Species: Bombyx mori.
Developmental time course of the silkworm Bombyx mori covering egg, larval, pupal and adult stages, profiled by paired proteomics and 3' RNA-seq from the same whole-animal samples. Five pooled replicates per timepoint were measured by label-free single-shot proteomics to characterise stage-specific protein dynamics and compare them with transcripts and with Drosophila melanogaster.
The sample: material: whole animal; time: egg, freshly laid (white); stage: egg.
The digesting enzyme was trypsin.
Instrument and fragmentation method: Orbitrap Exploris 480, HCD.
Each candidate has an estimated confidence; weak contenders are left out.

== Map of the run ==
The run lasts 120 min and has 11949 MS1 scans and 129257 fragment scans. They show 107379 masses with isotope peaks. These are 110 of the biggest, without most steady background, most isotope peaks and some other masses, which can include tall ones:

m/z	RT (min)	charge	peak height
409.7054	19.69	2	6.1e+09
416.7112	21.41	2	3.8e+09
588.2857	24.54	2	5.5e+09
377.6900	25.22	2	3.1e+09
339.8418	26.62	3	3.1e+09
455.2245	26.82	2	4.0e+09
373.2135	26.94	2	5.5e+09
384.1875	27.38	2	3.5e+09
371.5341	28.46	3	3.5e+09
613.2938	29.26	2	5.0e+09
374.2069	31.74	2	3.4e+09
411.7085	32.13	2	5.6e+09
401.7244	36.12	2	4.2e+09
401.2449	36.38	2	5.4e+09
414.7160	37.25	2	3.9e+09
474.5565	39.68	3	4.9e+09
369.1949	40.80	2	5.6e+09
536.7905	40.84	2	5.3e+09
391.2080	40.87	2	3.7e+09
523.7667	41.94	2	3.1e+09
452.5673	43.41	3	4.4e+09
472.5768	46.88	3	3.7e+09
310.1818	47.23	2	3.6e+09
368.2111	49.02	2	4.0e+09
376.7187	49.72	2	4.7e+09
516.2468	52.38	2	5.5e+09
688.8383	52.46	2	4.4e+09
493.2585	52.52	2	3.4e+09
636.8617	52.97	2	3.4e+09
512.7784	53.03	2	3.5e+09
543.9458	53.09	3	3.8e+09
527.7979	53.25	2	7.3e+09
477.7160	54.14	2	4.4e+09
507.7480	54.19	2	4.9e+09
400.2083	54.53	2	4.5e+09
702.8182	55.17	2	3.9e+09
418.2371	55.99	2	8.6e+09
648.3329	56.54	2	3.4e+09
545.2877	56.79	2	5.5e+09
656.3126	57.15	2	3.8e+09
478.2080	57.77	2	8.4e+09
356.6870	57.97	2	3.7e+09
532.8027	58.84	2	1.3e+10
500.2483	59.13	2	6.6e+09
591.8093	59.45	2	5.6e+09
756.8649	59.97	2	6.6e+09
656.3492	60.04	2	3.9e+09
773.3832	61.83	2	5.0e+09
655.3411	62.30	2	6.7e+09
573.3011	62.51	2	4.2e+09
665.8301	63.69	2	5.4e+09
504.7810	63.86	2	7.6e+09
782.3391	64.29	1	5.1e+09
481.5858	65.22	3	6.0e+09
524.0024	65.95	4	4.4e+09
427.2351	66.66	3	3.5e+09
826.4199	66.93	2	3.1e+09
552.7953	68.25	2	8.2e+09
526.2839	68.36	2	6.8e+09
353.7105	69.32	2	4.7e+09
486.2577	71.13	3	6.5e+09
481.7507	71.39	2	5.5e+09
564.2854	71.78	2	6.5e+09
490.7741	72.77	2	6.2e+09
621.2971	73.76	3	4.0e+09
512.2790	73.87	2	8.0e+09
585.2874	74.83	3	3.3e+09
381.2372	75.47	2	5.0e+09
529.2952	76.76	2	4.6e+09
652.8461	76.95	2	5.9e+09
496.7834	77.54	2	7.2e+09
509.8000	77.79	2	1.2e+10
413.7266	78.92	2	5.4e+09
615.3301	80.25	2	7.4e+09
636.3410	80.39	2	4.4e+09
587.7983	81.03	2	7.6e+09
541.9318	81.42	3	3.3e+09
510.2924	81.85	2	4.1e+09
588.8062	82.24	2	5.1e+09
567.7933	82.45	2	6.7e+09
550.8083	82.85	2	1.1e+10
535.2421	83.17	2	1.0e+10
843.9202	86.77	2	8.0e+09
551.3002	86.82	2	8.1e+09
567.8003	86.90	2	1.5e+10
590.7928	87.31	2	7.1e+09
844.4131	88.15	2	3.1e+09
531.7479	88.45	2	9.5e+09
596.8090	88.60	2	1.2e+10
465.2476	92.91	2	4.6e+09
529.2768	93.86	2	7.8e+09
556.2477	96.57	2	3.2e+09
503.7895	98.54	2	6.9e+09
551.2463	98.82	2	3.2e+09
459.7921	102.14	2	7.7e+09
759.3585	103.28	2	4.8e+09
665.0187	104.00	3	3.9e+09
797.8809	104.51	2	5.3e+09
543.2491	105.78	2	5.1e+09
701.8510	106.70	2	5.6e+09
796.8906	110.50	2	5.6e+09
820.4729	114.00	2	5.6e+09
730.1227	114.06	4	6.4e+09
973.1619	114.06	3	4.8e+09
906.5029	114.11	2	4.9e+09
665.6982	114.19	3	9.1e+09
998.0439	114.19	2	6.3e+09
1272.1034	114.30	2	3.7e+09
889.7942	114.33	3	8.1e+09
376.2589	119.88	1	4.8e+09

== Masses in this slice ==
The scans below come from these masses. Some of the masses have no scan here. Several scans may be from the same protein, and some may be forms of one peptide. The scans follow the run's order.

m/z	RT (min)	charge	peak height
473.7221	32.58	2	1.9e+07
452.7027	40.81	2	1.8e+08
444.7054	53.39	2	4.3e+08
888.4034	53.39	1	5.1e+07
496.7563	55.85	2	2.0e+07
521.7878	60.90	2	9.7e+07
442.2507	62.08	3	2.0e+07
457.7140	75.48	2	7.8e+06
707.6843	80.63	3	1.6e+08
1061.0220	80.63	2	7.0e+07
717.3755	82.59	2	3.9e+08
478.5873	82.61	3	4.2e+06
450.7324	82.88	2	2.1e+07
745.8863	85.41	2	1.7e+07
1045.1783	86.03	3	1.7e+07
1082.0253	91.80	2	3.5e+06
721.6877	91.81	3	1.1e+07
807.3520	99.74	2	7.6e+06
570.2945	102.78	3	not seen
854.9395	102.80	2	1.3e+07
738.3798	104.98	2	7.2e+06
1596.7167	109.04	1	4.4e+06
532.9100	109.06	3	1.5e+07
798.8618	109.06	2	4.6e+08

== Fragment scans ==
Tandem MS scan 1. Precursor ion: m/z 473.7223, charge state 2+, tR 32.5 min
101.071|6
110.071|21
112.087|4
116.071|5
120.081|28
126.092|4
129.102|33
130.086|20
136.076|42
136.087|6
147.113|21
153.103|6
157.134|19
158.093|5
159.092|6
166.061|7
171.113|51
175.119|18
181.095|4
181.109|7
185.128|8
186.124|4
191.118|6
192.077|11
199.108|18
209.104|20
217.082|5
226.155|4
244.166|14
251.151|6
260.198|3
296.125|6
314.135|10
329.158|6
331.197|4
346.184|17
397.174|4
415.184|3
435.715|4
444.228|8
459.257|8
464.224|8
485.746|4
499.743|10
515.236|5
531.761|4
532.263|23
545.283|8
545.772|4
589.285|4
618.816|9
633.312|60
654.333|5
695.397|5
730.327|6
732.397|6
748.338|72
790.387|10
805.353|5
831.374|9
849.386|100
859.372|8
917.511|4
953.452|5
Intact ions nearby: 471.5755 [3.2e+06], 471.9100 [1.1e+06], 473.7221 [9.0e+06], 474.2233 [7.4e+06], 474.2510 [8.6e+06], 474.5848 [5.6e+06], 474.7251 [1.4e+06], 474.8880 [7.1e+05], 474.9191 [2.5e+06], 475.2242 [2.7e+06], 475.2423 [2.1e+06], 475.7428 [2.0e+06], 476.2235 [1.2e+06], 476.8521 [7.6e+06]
Peptide call: PTDTWGNR, probability 0.99
From: 30K protein 3 (H9B436)
Marked peaks: 175.119 (y1); 346.184 (y3); 532.263 (y4); 633.312 (y5); 748.338 (y6); 849.386 (y7); 199.108 (b2); 314.135 (b3); 415.184 (b4); 158.093 (y1-NH3); 329.158 (y3-NH3); 515.236 (y4-NH3); 730.327 (y6-H2O); 831.374 (y7-H2O); 181.095 (b2-H2O); 296.125 (b3-H2O); 397.174 (b4-H2O); 171.113 (a2); 217.082 (int. TD); 112.087 (imm R-NH3); 159.092 (imm W)

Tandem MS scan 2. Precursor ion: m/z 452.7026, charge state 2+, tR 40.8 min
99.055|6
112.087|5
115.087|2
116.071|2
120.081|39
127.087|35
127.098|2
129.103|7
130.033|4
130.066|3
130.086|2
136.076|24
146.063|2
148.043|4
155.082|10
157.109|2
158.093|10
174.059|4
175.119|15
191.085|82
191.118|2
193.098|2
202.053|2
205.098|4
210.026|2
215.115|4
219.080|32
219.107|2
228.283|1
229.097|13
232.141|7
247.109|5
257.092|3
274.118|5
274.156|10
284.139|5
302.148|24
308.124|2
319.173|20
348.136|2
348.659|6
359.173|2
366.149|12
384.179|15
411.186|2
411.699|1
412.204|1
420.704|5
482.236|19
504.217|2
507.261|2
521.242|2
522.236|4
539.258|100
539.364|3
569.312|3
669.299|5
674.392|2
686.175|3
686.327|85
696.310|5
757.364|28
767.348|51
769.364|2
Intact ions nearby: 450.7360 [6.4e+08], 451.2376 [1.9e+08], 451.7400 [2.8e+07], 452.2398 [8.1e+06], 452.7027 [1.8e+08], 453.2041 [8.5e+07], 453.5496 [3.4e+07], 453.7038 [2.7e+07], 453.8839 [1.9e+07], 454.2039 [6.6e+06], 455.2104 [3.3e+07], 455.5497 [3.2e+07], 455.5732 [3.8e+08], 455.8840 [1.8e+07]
Peptide call: M(+15.99)AFGYSGR, probability 0.99
From: 30K protein 3 (H9B436)
Marked peaks: 175.119 (y1); 232.141 (y2); 319.173 (y3); 482.236 (y4); 539.258 (y5); 686.327 (y6); 757.364 (y7); 219.080 (b2); 366.149 (b3); 157.109 (y1-H2O); 158.093 (y1-NH3); 215.115 (y2-NH3); 302.148 (y3-NH3); 521.242 (y5-H2O); 522.236 (y5-NH3); 669.299 (y6-NH3); 155.082 (b2-CH4SO); 348.136 (b3-H2O); 359.173 (b4-CH4SO); 191.085 (a2); 420.704 (precursor-CH4SO²⁺); 205.098 (int. FG); 308.124 (int. GYS); 112.087 (imm R-NH3); 120.081 (imm F); 136.076 (imm Y)

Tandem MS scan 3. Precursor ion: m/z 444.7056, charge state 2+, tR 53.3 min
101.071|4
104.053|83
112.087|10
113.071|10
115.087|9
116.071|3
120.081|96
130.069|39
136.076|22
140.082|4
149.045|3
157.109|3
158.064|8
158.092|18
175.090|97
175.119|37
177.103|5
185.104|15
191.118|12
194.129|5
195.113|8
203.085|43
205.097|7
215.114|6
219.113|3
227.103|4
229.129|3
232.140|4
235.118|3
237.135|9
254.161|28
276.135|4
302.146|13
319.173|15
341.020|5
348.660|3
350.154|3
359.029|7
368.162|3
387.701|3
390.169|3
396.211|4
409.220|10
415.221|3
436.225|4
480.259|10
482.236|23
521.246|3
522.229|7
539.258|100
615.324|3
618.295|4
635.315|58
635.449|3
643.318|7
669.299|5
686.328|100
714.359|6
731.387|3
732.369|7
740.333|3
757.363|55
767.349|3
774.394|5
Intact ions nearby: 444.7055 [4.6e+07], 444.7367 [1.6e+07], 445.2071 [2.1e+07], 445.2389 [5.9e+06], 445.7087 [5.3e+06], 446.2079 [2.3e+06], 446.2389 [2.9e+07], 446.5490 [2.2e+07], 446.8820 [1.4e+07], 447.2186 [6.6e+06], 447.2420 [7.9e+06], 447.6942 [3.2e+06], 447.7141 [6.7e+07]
Against scan 2, the neutral mass is about 15.99 Da lighter. Shared peaks include scan 2's y1, y2, y3, y4, y5, y6 and y7. Moved by the same mass: scan 2's b2 to 203.085, b3 to 350.154.
Peptide call: MAFGYSGR, probability 0.99
From: 30K protein 3 (H9B436)
Marked peaks: 175.119 (y1); 232.140 (y2); 319.173 (y3); 482.236 (y4); 539.258 (y5); 686.328 (y6); 757.363 (y7); 203.085 (b2); 350.154 (b3); 157.109 (y1-H2O); 158.092 (y1-NH3); 215.114 (y2-NH3); 302.146 (y3-NH3); 521.246 (y5-H2O); 522.229 (y5-NH3); 669.299 (y6-NH3); 740.333 (y7-NH3); 175.090 (a2); 177.103 (int. FG-CO); 191.118 (int. AF-CO); 205.097 (int. FG); 219.113 (int. AF); 276.135 (int. AFG); 368.162 (int. FGY); 104.053 (imm M); 112.087 (imm R-NH3); 120.081 (imm F); 136.076 (imm Y)

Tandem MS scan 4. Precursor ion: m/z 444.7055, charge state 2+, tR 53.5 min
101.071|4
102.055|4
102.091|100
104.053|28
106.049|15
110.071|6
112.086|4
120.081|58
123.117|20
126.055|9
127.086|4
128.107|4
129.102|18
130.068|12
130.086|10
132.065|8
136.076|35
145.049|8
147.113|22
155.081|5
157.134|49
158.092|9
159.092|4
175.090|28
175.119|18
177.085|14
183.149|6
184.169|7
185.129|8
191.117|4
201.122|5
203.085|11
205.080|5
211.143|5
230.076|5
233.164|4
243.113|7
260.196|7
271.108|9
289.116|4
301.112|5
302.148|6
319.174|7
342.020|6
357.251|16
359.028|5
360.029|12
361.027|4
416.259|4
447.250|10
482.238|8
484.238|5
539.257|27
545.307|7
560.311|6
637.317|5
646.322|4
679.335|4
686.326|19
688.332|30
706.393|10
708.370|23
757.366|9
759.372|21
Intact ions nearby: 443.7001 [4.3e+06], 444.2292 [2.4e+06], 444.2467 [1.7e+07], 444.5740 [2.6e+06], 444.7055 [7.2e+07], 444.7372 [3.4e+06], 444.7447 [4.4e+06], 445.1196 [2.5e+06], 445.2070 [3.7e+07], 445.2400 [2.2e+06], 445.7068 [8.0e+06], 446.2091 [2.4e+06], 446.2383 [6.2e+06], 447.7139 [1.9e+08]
Same precursor as scan 3 and at about the same time. Recurring here: scan 3's b2, y1, y3, y4, y5, y6 and y7.
Peptide call: MAFGYSGR, probability 0.99
From: 30K protein 3 (H9B436)
Marked peaks: 175.119 (y1); 319.174 (y3); 482.238 (y4); 539.257 (y5); 686.326 (y6); 757.366 (y7); 203.085 (b2); 158.092 (y1-NH3); 302.148 (y3-NH3); 175.090 (a2); 104.053 (imm M); 112.086 (imm R-NH3); 120.081 (imm F); 136.076 (imm Y)

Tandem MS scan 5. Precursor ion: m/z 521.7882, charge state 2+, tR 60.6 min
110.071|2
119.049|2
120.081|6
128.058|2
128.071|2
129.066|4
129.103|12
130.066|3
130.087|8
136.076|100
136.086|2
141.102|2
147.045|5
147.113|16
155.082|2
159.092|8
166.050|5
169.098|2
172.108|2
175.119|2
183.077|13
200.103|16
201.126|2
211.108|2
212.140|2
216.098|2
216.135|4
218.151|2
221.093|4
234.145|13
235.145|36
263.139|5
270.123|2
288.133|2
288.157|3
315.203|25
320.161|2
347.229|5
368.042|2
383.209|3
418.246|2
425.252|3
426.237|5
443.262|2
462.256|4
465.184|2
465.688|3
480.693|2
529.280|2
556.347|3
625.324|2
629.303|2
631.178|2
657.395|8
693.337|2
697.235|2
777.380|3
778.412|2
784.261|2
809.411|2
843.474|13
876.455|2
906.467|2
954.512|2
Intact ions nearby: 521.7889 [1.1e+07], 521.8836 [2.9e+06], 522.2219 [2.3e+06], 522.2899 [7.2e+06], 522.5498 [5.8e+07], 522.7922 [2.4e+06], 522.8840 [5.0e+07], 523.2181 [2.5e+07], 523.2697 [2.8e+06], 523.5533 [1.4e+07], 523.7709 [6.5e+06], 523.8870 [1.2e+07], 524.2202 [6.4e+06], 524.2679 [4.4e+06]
Peptide call: AQWTLQPAK, probability 0.99
From: 30K protein 3 (H9B436)
Marked peaks: 147.113 (y1); 218.151 (y2); 315.203 (y3); 443.262 (y4); 556.347 (y5); 657.395 (y6); 843.474 (y7); 200.103 (b2); 129.103 (y1-H2O); 130.087 (y1-NH3); 201.126 (y2-NH3); 425.252 (y4-H2O); 426.237 (y4-NH3); 954.512 (y8-NH3); 183.077 (b2-NH3); 172.108 (a2); 529.280 (int. QWTL); 159.092 (imm W)

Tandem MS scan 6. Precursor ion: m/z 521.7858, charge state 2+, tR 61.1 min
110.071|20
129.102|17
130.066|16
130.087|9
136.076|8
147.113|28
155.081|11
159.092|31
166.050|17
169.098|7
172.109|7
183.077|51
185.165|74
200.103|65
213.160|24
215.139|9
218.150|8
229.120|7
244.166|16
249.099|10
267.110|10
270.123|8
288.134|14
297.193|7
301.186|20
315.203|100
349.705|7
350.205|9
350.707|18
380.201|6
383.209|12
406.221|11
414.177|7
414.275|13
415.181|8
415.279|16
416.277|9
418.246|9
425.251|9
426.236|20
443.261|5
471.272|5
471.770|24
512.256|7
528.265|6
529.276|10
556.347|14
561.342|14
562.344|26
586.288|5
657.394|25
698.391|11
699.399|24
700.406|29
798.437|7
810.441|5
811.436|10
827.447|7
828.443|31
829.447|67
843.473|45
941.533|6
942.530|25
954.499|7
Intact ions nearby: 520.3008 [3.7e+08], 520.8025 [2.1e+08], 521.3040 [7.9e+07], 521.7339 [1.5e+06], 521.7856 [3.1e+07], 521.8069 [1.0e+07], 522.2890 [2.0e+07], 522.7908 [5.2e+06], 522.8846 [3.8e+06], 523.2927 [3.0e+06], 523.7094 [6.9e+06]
The same precursor as scan 5. The peaks in common include scan 5's b2, y1, y2, y3, y4, y5, y6 and y7.
Peptide call: AQWTLQPAK, probability 0.99
From: 30K protein 3 (H9B436)
Marked peaks: 147.113 (y1); 218.150 (y2); 315.203 (y3); 443.261 (y4); 556.347 (y5); 657.394 (y6); 843.473 (y7); 200.103 (b2); 129.102 (y1-H2O); 130.087 (y1-NH3); 297.193 (y3-H2O); 425.251 (y4-H2O); 426.236 (y4-NH3); 954.499 (y8-NH3); 183.077 (b2-NH3); 172.109 (a2); 529.276 (int. QWTL); 159.092 (imm W)

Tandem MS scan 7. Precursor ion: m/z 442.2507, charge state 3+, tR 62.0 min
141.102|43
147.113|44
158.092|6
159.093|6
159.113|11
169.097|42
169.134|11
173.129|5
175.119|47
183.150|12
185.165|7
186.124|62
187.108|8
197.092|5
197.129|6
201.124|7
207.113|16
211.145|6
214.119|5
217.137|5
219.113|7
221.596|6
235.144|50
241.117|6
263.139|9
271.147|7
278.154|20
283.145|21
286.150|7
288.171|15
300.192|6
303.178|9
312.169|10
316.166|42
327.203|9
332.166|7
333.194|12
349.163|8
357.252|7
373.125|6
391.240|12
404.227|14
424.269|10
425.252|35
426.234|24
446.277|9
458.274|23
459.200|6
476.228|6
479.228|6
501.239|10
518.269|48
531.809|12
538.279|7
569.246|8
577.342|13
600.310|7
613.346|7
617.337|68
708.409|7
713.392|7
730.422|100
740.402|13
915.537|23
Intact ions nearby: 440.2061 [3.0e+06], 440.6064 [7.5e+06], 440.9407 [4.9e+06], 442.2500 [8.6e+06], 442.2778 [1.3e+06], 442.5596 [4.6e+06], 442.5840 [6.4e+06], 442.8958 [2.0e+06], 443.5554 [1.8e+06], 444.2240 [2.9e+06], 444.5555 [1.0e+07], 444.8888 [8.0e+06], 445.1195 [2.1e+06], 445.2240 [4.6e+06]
Peptide call: VYFK(+57.02)IVNTQR, probability 0.90
From: 30K protein 3 (H9B436)
Marked peaks: 175.119 (y1); 303.178 (y2); 404.227 (y3); 518.269 (y4); 617.337 (y5); 730.422 (y6); 915.537 (y7); 458.274 (y7²⁺); 531.809 (y8²⁺); 263.139 (b2); 708.409 (b5); 158.092 (y1-NH3); 286.150 (y2-NH3); 501.239 (y4-NH3); 600.310 (y5-NH3); 713.392 (y6-NH3); 235.144 (a2); 186.124 (int. VN-CO); 214.119 (int. VN); 327.203 (int. IVN); 333.194 (int. FK(+57.02)); 446.277 (int. FK(+57.02)I)

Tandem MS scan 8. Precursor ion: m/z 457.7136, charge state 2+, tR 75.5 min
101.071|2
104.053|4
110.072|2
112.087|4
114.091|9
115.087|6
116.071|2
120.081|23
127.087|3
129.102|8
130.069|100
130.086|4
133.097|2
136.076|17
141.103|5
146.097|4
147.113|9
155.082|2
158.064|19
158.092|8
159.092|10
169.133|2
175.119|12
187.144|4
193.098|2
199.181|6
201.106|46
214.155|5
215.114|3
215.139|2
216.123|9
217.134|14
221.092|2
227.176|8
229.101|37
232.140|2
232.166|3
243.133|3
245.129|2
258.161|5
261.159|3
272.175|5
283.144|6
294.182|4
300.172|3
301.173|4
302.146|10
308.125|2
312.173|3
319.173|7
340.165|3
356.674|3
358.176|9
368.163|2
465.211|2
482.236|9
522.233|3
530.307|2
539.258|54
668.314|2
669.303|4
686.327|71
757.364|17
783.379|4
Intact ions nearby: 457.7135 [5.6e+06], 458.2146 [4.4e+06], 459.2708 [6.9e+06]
Relative to scan 3, this peptide measures about 26.02 Da heavier. Shared peaks include scan 3's y1, y2, y3, y4, y5, y6 and y7. Moved by the same mass: scan 3's b2 to 229.101.
Peptide call: (+26.02)-MAFGYSGR, probability 0.90
From: 30K protein 3 (H9B436)
Marked peaks: 175.119 (y1); 232.140 (y2); 319.173 (y3); 482.236 (y4); 539.258 (y5); 686.327 (y6); 757.364 (y7); 158.064 (b1); 229.101 (b2); 158.092 (y1-NH3); 215.114 (y2-NH3); 302.146 (y3-NH3); 465.211 (y4-NH3); 522.233 (y5-NH3); 668.314 (y6-H2O); 669.303 (y6-NH3); 130.069 (a1); 201.106 (a2); 193.098 (int. GY-CO); 221.092 (int. GY); 308.125 (int. GYS); 368.163 (int. FGY); 104.053 (imm M); 112.087 (imm R-NH3); 120.081 (imm F); 136.076 (imm Y)

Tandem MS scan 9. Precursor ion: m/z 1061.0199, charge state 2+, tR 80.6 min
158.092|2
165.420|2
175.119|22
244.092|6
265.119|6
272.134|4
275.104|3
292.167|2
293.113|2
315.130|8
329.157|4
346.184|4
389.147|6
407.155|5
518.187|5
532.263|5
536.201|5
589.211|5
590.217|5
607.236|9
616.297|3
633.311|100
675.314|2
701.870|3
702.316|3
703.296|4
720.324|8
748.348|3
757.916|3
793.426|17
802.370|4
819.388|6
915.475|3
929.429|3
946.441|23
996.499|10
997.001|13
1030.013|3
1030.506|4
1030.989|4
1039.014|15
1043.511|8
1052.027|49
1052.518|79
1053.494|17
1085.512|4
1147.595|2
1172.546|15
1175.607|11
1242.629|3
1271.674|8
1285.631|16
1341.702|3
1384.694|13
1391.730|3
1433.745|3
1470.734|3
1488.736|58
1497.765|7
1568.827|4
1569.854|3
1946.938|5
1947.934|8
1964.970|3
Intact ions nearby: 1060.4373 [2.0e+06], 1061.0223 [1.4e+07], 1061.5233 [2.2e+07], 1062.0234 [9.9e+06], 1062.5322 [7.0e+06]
Against scan 1, the neutral mass is about 1174.60 Da heavier. Recurring here: scan 1's y1, y3, y4 and y5. Shifted by that mass: scan 1's b3 to 1488.736 (b13 here).
Peptide call: EYNEALVLSRPTDTWGNR, probability 0.99
From: 30K protein 3 (H9B436)
Marked peaks: 175.119 (y1); 346.184 (y3); 532.263 (y4); 633.311 (y5); 946.441 (y8); 793.426 (y14²⁺); 996.499 (y17²⁺); 293.113 (b2); 407.155 (b3); 536.201 (b4); 607.236 (b5); 720.324 (b6); 819.388 (b7); 1175.607 (b10); 1488.736 (b13); 1946.938 (b17); 158.092 (y1-NH3); 272.134 (y2-NH3); 329.157 (y3-NH3); 1085.512 (y9-NH3); 1172.546 (y10-NH3); 1285.631 (y11-NH3); 1384.694 (y12-NH3); 1568.827 (y14-NH3); 275.104 (b2-H2O); 389.147 (b3-H2O); 518.187 (b4-H2O); 702.316 (b6-H2O); 703.296 (b6-NH3); 802.370 (b7-NH3); 1470.734 (b13-H2O); 265.119 (a2); 1052.027 (precursor-H2O²⁺); 1052.518 (precursor-NH3²⁺); 244.092 (int. NE); 315.130 (int. NEA); 997.001 (y17²⁺+i); 1947.934 (b17+i)

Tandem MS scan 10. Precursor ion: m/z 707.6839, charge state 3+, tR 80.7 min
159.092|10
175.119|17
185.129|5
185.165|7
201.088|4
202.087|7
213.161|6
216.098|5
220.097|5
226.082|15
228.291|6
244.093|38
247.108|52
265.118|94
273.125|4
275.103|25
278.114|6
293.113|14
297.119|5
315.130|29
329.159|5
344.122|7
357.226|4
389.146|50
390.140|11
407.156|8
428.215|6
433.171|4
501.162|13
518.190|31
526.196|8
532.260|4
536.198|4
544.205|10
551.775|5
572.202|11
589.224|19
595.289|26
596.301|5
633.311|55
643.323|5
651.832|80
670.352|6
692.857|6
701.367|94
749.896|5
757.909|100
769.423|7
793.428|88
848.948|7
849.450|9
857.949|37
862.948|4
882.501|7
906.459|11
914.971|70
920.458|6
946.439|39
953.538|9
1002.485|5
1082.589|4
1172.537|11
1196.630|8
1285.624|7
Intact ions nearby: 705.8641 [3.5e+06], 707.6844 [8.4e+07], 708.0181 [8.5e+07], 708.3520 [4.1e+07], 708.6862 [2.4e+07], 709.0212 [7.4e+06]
The same neutral mass as scan 9, in a different charge state and at about the same time. Recurring here: scan 9's b2, b3, b4, y1, y4, y5, y8 and y14²⁺.
Peptide call: EYNEALVLSRPTDTWGNR, probability 0.99
From: 30K protein 3 (H9B436)
Marked peaks: 175.119 (y1); 532.260 (y4); 633.311 (y5); 946.439 (y8); 551.775 (y9²⁺); 595.289 (y10²⁺); 651.832 (y11²⁺); 701.367 (y12²⁺); 757.909 (y13²⁺); 793.428 (y14²⁺); 857.949 (y15²⁺); 914.971 (y16²⁺); 293.113 (b2); 407.156 (b3); 536.198 (b4); 329.159 (y3-NH3); 1172.537 (y10-NH3); 1285.624 (y11-NH3); 643.323 (y11-NH3²⁺); 692.857 (y12-NH3²⁺); 848.948 (y15-H2O²⁺); 906.459 (y16-NH3²⁺); 275.103 (b2-H2O); 389.146 (b3-H2O); 518.190 (b4-H2O); 589.224 (b5-H2O); 1002.485 (b9-NH3); 265.118 (a2); 185.129 (int. AL); 185.165 (int. LV-CO); 201.088 (int. EA); 213.161 (int. LV); 216.098 (int. NE-CO); 226.082 (int. NE-H2O); 244.093 (int. NE); 278.114 (int. YN); 297.119 (int. NEA-H2O); 315.130 (int. NEA); 357.226 (int. LSR); 428.215 (int. NEAL); 159.092 (imm W); 849.450 (y15-H2O²⁺+i)

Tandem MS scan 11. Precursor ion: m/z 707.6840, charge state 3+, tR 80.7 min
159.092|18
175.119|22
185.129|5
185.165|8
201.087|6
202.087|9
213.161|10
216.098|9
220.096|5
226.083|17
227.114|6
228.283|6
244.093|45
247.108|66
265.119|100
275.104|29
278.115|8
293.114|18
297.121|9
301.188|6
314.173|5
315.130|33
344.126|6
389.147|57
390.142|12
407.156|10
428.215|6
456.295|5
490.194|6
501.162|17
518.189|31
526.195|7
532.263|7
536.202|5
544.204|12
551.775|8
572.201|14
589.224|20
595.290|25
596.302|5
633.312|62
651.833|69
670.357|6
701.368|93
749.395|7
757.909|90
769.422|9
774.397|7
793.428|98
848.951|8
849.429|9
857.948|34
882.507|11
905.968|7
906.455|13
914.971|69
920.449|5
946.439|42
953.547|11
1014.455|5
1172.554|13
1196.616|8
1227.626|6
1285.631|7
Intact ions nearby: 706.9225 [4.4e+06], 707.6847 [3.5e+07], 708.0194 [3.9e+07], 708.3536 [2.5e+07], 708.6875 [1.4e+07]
The same precursor as scan 10 and at about the same time. Recurring here: that scan's y9²⁺, y10²⁺, y11²⁺, y12²⁺, y13²⁺, y14²⁺, y15²⁺ and y16²⁺.
Peptide call: EYNEALVLSRPTDTWGNR, probability 0.99
From: 30K protein 3 (H9B436)
Marked peaks: 175.119 (y1); 532.263 (y4); 633.312 (y5); 946.439 (y8); 551.775 (y9²⁺); 595.290 (y10²⁺); 651.833 (y11²⁺); 701.368 (y12²⁺); 757.909 (y13²⁺); 793.428 (y14²⁺); 857.948 (y15²⁺); 914.971 (y16²⁺); 293.114 (b2); 407.156 (b3); 536.202 (b4); 1172.554 (y10-NH3); 1285.631 (y11-NH3); 749.395 (y13-NH3²⁺); 848.951 (y15-H2O²⁺); 849.429 (y15-NH3²⁺); 905.968 (y16-H2O²⁺); 906.455 (y16-NH3²⁺); 275.104 (b2-H2O); 389.147 (b3-H2O); 518.189 (b4-H2O); 589.224 (b5-H2O); 265.119 (a2); 185.129 (int. AL); 185.165 (int. LV-CO); 201.087 (int. EA); 213.161 (int. LV); 216.098 (int. NE-CO); 226.083 (int. NE-H2O); 244.093 (int. NE); 278.115 (int. YN); 297.121 (int. NEA-H2O); 314.173 (int. EAL); 315.130 (int. NEA); 428.215 (int. NEAL); 456.295 (int. VLSR); 159.092 (imm W)

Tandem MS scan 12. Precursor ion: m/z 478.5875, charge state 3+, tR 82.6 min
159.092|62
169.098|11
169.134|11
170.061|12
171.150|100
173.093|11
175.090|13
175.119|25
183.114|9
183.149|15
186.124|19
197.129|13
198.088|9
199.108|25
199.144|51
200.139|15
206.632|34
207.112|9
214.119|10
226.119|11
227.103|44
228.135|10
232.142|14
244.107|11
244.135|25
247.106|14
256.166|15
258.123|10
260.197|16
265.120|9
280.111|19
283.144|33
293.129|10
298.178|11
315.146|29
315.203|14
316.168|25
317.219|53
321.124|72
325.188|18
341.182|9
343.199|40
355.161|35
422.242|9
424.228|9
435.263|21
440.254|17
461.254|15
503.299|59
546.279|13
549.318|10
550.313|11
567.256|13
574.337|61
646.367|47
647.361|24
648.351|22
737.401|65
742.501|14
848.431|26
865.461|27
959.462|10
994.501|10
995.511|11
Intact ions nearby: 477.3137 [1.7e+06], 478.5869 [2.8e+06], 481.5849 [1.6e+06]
Peptide call: VVGSPEQYAWGIK, probability 0.99
From: 30K protein 3 (H9B436)
Marked peaks: 260.197 (y2); 317.219 (y3); 503.299 (y4); 574.337 (y5); 737.401 (y6); 865.461 (y7); 994.501 (y8); 546.279 (y9²⁺); 199.144 (b2); 256.166 (b3); 343.199 (b4); 440.254 (b5); 848.431 (y7-NH3); 325.188 (b4-H2O); 422.242 (b5-H2O); 171.150 (a2); 315.203 (a4); 199.108 (int. PE-CO); 227.103 (int. PE); 244.107 (int. WG); 258.123 (int. AW); 315.146 (int. AWG); 341.182 (int. VGSP); 355.161 (int. PEQ); 159.092 (imm W); 995.511 (y8+i)

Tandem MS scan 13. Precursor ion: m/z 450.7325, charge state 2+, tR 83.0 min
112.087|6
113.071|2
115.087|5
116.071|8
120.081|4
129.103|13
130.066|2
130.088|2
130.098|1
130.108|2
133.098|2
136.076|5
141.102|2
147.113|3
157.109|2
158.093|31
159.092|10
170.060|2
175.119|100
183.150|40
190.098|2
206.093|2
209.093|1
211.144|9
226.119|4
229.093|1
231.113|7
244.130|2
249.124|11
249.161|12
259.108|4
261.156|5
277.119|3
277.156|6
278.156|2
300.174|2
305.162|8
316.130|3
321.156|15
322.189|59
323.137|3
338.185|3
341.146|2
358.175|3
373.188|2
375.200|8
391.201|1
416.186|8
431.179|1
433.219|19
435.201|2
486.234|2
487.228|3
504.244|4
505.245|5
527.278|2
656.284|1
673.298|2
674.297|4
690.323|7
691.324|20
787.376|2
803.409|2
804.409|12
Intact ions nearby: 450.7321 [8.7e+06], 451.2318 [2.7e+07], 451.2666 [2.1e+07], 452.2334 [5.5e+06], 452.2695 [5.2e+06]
Peptide call: PLWENNK, probability 0.95
From: 30K protein 3 (H9B436)
Marked peaks: 147.113 (y1); 261.156 (y2); 375.200 (y3); 504.244 (y4); 690.323 (y5); 803.409 (y6); 211.144 (b2); 129.103 (y1-H2O); 130.088 (y1-NH3); 244.130 (y2-NH3); 358.175 (y3-NH3); 486.234 (y4-H2O); 673.298 (y5-NH3); 183.150 (a2); 159.092 (imm W)

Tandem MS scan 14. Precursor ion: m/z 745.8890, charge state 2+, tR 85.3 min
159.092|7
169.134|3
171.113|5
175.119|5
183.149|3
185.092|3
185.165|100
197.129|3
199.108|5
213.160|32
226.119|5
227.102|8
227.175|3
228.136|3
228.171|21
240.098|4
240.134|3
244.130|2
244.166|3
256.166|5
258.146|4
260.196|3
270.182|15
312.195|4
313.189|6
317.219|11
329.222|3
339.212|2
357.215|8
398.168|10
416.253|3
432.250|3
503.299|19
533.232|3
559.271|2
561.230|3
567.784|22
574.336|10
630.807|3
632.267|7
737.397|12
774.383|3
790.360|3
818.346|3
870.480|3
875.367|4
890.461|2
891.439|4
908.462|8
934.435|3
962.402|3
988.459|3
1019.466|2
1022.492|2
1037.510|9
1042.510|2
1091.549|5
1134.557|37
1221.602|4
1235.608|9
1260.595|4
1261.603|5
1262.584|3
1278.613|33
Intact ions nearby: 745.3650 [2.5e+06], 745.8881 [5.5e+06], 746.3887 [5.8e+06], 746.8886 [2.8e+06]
Relative to scan 12, the neutral mass is about 57.02 Da heavier. Recurring here: scan 12's y2, y3, y4, y5 and y6. Moved by the same mass: scan 12's b2 to 256.166, b3 to 313.189.
Peptide call: (+57.02)-VVGSPEQYAWGIK, probability 0.75; else something unlisted, probability 0.25
From: 30K protein 3 (H9B436), if the peptide is right
Marked peaks: 260.196 (y2); 317.219 (y3); 503.299 (y4); 574.336 (y5); 737.397 (y6); 1091.549 (y9); 1235.608 (y11); 256.166 (b2); 313.189 (b3); 228.171 (a2); 226.119 (int. VGS-H2O); 244.130 (int. VGS); 159.092 (imm W)

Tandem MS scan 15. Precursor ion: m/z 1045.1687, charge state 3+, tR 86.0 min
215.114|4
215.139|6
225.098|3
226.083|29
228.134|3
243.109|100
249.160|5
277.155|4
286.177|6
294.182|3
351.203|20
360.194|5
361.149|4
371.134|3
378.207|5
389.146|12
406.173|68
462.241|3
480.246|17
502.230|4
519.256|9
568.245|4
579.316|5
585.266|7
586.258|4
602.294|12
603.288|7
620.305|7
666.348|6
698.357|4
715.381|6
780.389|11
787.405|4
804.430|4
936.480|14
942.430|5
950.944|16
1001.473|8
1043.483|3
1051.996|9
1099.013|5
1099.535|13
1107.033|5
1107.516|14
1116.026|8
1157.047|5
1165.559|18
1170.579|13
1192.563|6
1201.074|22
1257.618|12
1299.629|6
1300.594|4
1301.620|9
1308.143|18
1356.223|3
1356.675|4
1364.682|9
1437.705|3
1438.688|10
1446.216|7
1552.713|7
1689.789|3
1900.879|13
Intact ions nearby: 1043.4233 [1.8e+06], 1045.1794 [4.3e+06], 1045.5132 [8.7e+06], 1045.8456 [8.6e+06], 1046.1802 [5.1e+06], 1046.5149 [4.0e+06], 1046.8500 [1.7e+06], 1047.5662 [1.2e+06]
Peptide call: no peptide assigned

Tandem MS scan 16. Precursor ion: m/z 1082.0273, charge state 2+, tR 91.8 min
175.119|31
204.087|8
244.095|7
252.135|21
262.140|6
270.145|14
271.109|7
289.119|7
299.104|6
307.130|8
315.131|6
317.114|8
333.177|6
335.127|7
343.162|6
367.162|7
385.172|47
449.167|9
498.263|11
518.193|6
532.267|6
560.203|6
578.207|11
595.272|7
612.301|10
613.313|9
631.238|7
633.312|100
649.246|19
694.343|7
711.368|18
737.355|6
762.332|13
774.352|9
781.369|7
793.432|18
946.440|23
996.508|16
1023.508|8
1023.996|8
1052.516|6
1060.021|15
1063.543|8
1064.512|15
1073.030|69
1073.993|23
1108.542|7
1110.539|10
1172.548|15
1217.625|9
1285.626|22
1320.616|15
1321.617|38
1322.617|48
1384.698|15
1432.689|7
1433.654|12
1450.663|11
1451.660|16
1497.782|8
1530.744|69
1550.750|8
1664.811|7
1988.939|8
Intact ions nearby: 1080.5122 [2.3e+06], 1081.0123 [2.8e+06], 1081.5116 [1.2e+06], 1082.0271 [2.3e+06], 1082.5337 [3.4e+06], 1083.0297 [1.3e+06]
Relative to scan 11, the neutral mass is about 42.01 Da heavier. The peaks in common include scan 11's y1, y4, y5, y8 and y14²⁺. Moved by the same mass: scan 11's b2 to 335.127, b3 to 449.167, b4 to 578.207.
Peptide call: (+42.01)-EYNEALVLSRPTDTWGNR, probability 0.90
From: 30K protein 3 (H9B436)
Marked peaks: 175.119 (y1); 532.267 (y4); 633.312 (y5); 946.440 (y8); 793.432 (y14²⁺); 996.508 (y17²⁺); 335.127 (b2); 449.167 (b3); 578.207 (b4); 649.246 (b5); 762.332 (b6); 1217.625 (b10); 1530.744 (b13); 1988.939 (b17); 1172.548 (y10-NH3); 1285.626 (y11-NH3); 1384.698 (y12-NH3); 1497.782 (y13-NH3); 317.114 (b2-H2O); 560.203 (b4-H2O); 631.238 (b5-H2O); 307.130 (a2); 1073.030 (precursor-H2O²⁺); 244.095 (int. NE); 315.131 (int. NEA)

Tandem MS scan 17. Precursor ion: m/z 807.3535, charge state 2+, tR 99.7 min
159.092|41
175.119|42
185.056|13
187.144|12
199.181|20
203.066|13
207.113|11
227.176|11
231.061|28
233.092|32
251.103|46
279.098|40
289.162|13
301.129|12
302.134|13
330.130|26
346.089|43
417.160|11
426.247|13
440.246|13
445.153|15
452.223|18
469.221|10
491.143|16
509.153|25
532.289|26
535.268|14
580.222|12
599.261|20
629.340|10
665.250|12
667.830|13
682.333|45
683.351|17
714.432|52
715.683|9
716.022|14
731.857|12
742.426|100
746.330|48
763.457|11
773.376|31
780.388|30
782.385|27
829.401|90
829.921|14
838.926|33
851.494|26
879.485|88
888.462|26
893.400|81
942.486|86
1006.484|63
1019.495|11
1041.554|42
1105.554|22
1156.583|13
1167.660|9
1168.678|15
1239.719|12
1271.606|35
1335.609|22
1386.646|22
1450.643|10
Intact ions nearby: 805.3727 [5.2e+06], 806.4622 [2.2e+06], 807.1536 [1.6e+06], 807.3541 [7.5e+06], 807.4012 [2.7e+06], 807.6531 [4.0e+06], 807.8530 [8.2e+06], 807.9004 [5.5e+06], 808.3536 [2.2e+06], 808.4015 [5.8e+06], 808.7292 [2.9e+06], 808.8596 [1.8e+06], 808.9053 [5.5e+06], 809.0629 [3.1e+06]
Peptide call: YDN(+0.98)DVLFFM(+15.99)YNR, probability 0.98
From: 30K protein 3 (H9B436)
Marked peaks: 175.119 (y1); 289.162 (y2); 452.223 (y3); 599.261 (y4); 746.330 (y5); 893.400 (y6); 1006.484 (y7); 1105.554 (y8); 1335.609 (y10); 1450.643 (y11); 279.098 (b2); 509.153 (b4); 535.268 (y4-CH4SO); 682.333 (y5-CH4SO); 829.401 (y6-CH4SO); 942.486 (y7-CH4SO); 1041.554 (y8-CH4SO); 1156.583 (y9-CH4SO); 1271.606 (y10-CH4SO); 491.143 (b4-H2O); 251.103 (a2); 330.130 (int. N(+0.98)DV); 346.089 (int. DN(+0.98)D)

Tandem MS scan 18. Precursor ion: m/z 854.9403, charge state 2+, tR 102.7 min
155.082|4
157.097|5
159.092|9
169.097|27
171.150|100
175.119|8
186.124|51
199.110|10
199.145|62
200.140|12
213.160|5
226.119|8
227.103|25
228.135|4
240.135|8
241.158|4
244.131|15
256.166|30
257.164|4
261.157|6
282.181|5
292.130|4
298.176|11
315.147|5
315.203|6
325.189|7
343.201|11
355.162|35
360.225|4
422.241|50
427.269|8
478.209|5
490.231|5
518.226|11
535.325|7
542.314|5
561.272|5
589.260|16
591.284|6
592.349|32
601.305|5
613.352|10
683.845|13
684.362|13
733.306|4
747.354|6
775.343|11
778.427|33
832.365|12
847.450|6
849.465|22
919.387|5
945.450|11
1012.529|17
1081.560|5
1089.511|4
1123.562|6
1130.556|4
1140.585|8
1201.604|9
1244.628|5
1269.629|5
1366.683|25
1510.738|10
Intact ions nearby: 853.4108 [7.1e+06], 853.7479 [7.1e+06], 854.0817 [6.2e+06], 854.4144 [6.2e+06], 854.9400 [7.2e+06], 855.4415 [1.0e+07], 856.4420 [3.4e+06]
Compared with scan 12, this peptide measures about 275.13 Da heavier. Recurring here: that scan's b2, b3 and b4. Moved by the same mass: that scan's y2 to 535.325 (y4 here), y3 to 592.349 (y5 here), y4 to 778.427 (y6 here), y5 to 849.465 (y7 here), y6 to 1012.529 (y8 here).
Peptide call: VVGSPEQYAWGIK(+57.02)AF, probability 0.70; else something unlisted, probability 0.30
From: 30K protein 3 (H9B436), if the peptide is right
Marked peaks: 422.241 (y3); 535.325 (y4); 592.349 (y5); 778.427 (y6); 849.465 (y7); 1012.529 (y8); 1140.585 (y9); 1269.629 (y10); 1366.683 (y11); 683.845 (y11²⁺); 1510.738 (y13); 199.145 (b2); 256.166 (b3); 343.201 (b4); 1123.562 (y9-NH3); 747.354 (y13-NH3²⁺); 325.189 (b4-H2O); 171.150 (a2); 315.203 (a4); 157.097 (int. VG); 199.110 (int. PE-CO); 226.119 (int. VGS-H2O); 227.103 (int. PE); 244.131 (int. VGS); 292.130 (int. QY); 315.147 (int. AWG); 355.162 (int. PEQ); 427.269 (int. GIK(+57.02)A); 478.209 (int. YAWG); 518.226 (int. PEQY); 542.314 (int. WGIK(+57.02)); 589.260 (int. PEQYA); 775.343 (int. PEQYAW); 159.092 (imm W)

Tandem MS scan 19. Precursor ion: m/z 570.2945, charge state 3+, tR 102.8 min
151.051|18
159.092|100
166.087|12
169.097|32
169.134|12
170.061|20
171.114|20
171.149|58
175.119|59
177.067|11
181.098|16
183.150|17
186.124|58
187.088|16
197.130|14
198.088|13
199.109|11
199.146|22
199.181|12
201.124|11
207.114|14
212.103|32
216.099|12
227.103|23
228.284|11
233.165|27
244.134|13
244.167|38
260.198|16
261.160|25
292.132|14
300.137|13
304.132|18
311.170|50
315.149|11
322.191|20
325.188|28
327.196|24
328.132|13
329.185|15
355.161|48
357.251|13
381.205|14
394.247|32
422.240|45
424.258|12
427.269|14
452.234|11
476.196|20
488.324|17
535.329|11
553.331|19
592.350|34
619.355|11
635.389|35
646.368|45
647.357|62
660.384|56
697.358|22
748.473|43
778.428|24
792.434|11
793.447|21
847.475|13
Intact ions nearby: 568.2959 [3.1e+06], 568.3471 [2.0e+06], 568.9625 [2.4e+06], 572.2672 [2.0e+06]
Relative to scan 12, this peptide measures about 275.12 Da heavier. The peaks in common include scan 12's b2. Moved by the same mass: that scan's y2 to 535.329 (y4 here), y3 to 592.350 (y5 here), y4 to 778.428 (y6 here).
Peptide call: VVGSPEQYAWGIK(+57.02)AF, probability 0.75; else something unlisted, probability 0.25
From: 30K protein 3 (H9B436), if the peptide is right
Marked peaks: 166.087 (y1); 422.240 (y3); 535.329 (y4); 592.350 (y5); 778.428 (y6); 199.146 (b2); 697.358 (b7); 381.205 (y6-NH3²⁺); 325.188 (b4-H2O); 171.149 (a2); 315.149 (int. AWG); 355.161 (int. PEQ); 427.269 (int. GIK(+57.02)A); 159.092 (imm W)

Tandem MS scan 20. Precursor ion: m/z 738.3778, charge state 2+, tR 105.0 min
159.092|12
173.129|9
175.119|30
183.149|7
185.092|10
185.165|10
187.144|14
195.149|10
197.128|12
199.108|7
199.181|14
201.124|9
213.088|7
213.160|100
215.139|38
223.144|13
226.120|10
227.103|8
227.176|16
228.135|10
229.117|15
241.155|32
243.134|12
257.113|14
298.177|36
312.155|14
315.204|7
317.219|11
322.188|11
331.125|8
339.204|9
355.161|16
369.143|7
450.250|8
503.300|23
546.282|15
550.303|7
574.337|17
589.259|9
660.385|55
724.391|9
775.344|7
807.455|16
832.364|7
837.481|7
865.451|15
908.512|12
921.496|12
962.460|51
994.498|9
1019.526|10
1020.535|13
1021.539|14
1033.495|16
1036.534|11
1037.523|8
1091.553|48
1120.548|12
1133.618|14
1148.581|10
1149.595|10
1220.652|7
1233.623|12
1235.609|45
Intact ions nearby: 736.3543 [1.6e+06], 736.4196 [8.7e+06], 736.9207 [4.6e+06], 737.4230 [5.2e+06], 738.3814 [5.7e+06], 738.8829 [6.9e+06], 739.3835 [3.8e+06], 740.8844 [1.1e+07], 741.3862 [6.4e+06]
Compared with scan 12, the neutral mass is about 42.00 Da heavier. Recurring here: scan 12's y3, y4, y5, y7, y8 and y9²⁺.
Peptide call: (+42.01)-VVGSPEQYAWGIK, probability 0.85; else something unlisted, probability 0.15
From: 30K protein 3 (H9B436)
Marked peaks: 317.219 (y3); 503.300 (y4); 574.337 (y5); 865.451 (y7); 994.498 (y8); 1091.553 (y9); 546.282 (y9²⁺); 1235.609 (y11); 241.155 (b2); 298.177 (b3); 223.144 (b2-H2O); 213.160 (a2); 355.161 (int. PEQ); 589.259 (int. PEQYA); 775.344 (int. PEQYAW); 159.092 (imm W)

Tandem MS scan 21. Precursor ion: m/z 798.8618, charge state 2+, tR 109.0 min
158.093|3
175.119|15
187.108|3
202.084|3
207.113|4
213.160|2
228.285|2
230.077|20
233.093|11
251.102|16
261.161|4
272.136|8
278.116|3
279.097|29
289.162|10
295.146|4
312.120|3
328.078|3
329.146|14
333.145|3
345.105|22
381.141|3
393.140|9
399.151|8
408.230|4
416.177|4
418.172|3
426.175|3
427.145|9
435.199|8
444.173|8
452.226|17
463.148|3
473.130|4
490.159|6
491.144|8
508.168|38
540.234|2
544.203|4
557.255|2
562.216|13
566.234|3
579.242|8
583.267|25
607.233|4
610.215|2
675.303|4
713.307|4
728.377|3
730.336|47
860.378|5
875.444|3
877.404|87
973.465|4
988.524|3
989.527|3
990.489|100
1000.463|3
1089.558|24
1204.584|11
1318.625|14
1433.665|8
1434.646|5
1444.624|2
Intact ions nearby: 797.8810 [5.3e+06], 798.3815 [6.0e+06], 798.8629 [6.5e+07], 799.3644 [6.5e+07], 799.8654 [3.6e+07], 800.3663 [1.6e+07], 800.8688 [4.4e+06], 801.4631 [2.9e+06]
Relative to scan 17, this peptide measures about 16.98 Da lighter. Recurring here: scan 17's b2, y1, y2 and y3. Shifted by that mass: that scan's y10 to 1318.625, y11 to 1433.665.
Peptide call: YDNDVLFFMYNR, probability 0.99
From: 30K protein 3 (H9B436)
Marked peaks: 175.119 (y1); 289.162 (y2); 452.226 (y3); 583.267 (y4); 730.336 (y5); 877.404 (y6); 990.489 (y7); 1089.558 (y8); 1204.584 (y9); 1318.625 (y10); 1433.665 (y11); 279.097 (b2); 393.140 (b3); 508.168 (b4); 607.233 (b5); 158.093 (y1-NH3); 272.136 (y2-NH3); 435.199 (y3-NH3); 566.234 (y4-NH3); 713.307 (y5-NH3); 860.378 (y6-NH3); 973.465 (y7-NH3); 490.159 (b4-H2O); 491.144 (b4-NH3); 251.102 (a2); 579.242 (a5); 202.084 (int. DN-CO); 213.160 (int. VL); 230.077 (int. DN); 261.161 (int. LF); 278.116 (int. YN); 295.146 (int. FF); 329.146 (int. NDV); 345.105 (int. DND); 408.230 (int. LFF); 444.173 (int. DNDV)

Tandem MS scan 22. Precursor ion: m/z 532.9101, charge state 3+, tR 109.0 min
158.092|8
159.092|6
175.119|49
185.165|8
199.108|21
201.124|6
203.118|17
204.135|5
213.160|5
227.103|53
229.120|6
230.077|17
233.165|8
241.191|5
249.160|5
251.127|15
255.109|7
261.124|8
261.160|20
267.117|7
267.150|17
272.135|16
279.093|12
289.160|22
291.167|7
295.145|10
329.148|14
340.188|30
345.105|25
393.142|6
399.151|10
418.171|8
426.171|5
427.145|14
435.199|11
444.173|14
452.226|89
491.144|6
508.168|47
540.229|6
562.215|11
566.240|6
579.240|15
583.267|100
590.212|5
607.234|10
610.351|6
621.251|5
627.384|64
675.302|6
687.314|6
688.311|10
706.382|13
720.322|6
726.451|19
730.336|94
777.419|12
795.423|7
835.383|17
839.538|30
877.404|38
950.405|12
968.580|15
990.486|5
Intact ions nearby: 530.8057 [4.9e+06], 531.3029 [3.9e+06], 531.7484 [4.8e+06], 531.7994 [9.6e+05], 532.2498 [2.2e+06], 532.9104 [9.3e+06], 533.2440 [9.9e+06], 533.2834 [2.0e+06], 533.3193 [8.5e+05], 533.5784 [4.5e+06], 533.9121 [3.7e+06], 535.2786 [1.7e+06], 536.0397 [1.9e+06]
Same neutral mass as scan 21, in a different charge state and at about the same time. Shared peaks include that scan's b5, y1, y2, y3, y4, y5, y6 and y7.
Peptide call: YDNDVLFFMYNR, probability 0.99
From: 30K protein 3 (H9B436)
Marked peaks: 175.119 (y1); 289.160 (y2); 452.226 (y3); 583.267 (y4); 730.336 (y5); 877.404 (y6); 990.486 (y7); 393.142 (b3); 508.168 (b4); 607.234 (b5); 720.322 (b6); 158.092 (y1-NH3); 272.135 (y2-NH3); 435.199 (y3-NH3); 566.240 (y4-NH3); 491.144 (b4-NH3); 590.212 (b5-NH3); 579.240 (a5); 185.165 (int. VL-CO); 213.160 (int. VL); 230.077 (int. DN); 233.165 (int. LF-CO); 261.160 (int. LF); 267.150 (int. FF-CO); 295.145 (int. FF); 329.148 (int. NDV); 345.105 (int. DND); 444.173 (int. DNDV)

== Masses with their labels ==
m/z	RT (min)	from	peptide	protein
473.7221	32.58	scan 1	PTDTWGNR	30K protein 3 (H9B436)
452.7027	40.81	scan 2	M(+15.99)AFGYSGR	30K protein 3 (H9B436)
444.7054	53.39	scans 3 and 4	MAFGYSGR	30K protein 3 (H9B436)
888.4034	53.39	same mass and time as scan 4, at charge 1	MAFGYSGR	30K protein 3 (H9B436)
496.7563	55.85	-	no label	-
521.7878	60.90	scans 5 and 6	AQWTLQPAK	30K protein 3 (H9B436)
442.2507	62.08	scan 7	VYFK(+57.02)IVNTQR	30K protein 3 (H9B436)
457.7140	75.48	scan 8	(+26.02)-MAFGYSGR	30K protein 3 (H9B436)
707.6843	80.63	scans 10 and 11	EYNEALVLSRPTDTWGNR	30K protein 3 (H9B436)
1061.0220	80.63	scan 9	EYNEALVLSRPTDTWGNR	30K protein 3 (H9B436)
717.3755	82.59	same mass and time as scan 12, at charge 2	VVGSPEQYAWGIK	30K protein 3 (H9B436)
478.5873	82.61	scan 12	VVGSPEQYAWGIK	30K protein 3 (H9B436)
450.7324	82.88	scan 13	PLWENNK	30K protein 3 (H9B436)
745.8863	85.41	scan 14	(+57.02)-VVGSPEQYAWGIK (uncertain)	30K protein 3 (H9B436), if the peptide is right
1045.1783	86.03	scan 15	no label	-
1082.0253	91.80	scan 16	(+42.01)-EYNEALVLSRPTDTWGNR	30K protein 3 (H9B436)
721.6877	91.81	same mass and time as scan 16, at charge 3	(+42.01)-EYNEALVLSRPTDTWGNR	30K protein 3 (H9B436)
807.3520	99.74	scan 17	YDN(+0.98)DVLFFM(+15.99)YNR	30K protein 3 (H9B436)
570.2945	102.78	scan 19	VVGSPEQYAWGIK(+57.02)AF (uncertain)	30K protein 3 (H9B436), if the peptide is right
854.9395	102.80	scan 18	VVGSPEQYAWGIK(+57.02)AF (uncertain)	30K protein 3 (H9B436), if the peptide is right
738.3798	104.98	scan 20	(+42.01)-VVGSPEQYAWGIK	30K protein 3 (H9B436)
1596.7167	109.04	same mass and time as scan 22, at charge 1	YDNDVLFFMYNR	30K protein 3 (H9B436)
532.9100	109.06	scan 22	YDNDVLFFMYNR	30K protein 3 (H9B436)
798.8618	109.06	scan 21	YDNDVLFFMYNR	30K protein 3 (H9B436)

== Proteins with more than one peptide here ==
- Scans 1, 2, 3, 4, 5, 6, 7, 8, 9, 10, 11, 12, 13, 16, 17, 20, 21 and 22: 8 peptides of 30K protein 3 (H9B436). These scans cover residues 149-165 and 194-253 of its 255 residues. Scans 14, 18 and 19 may belong here too.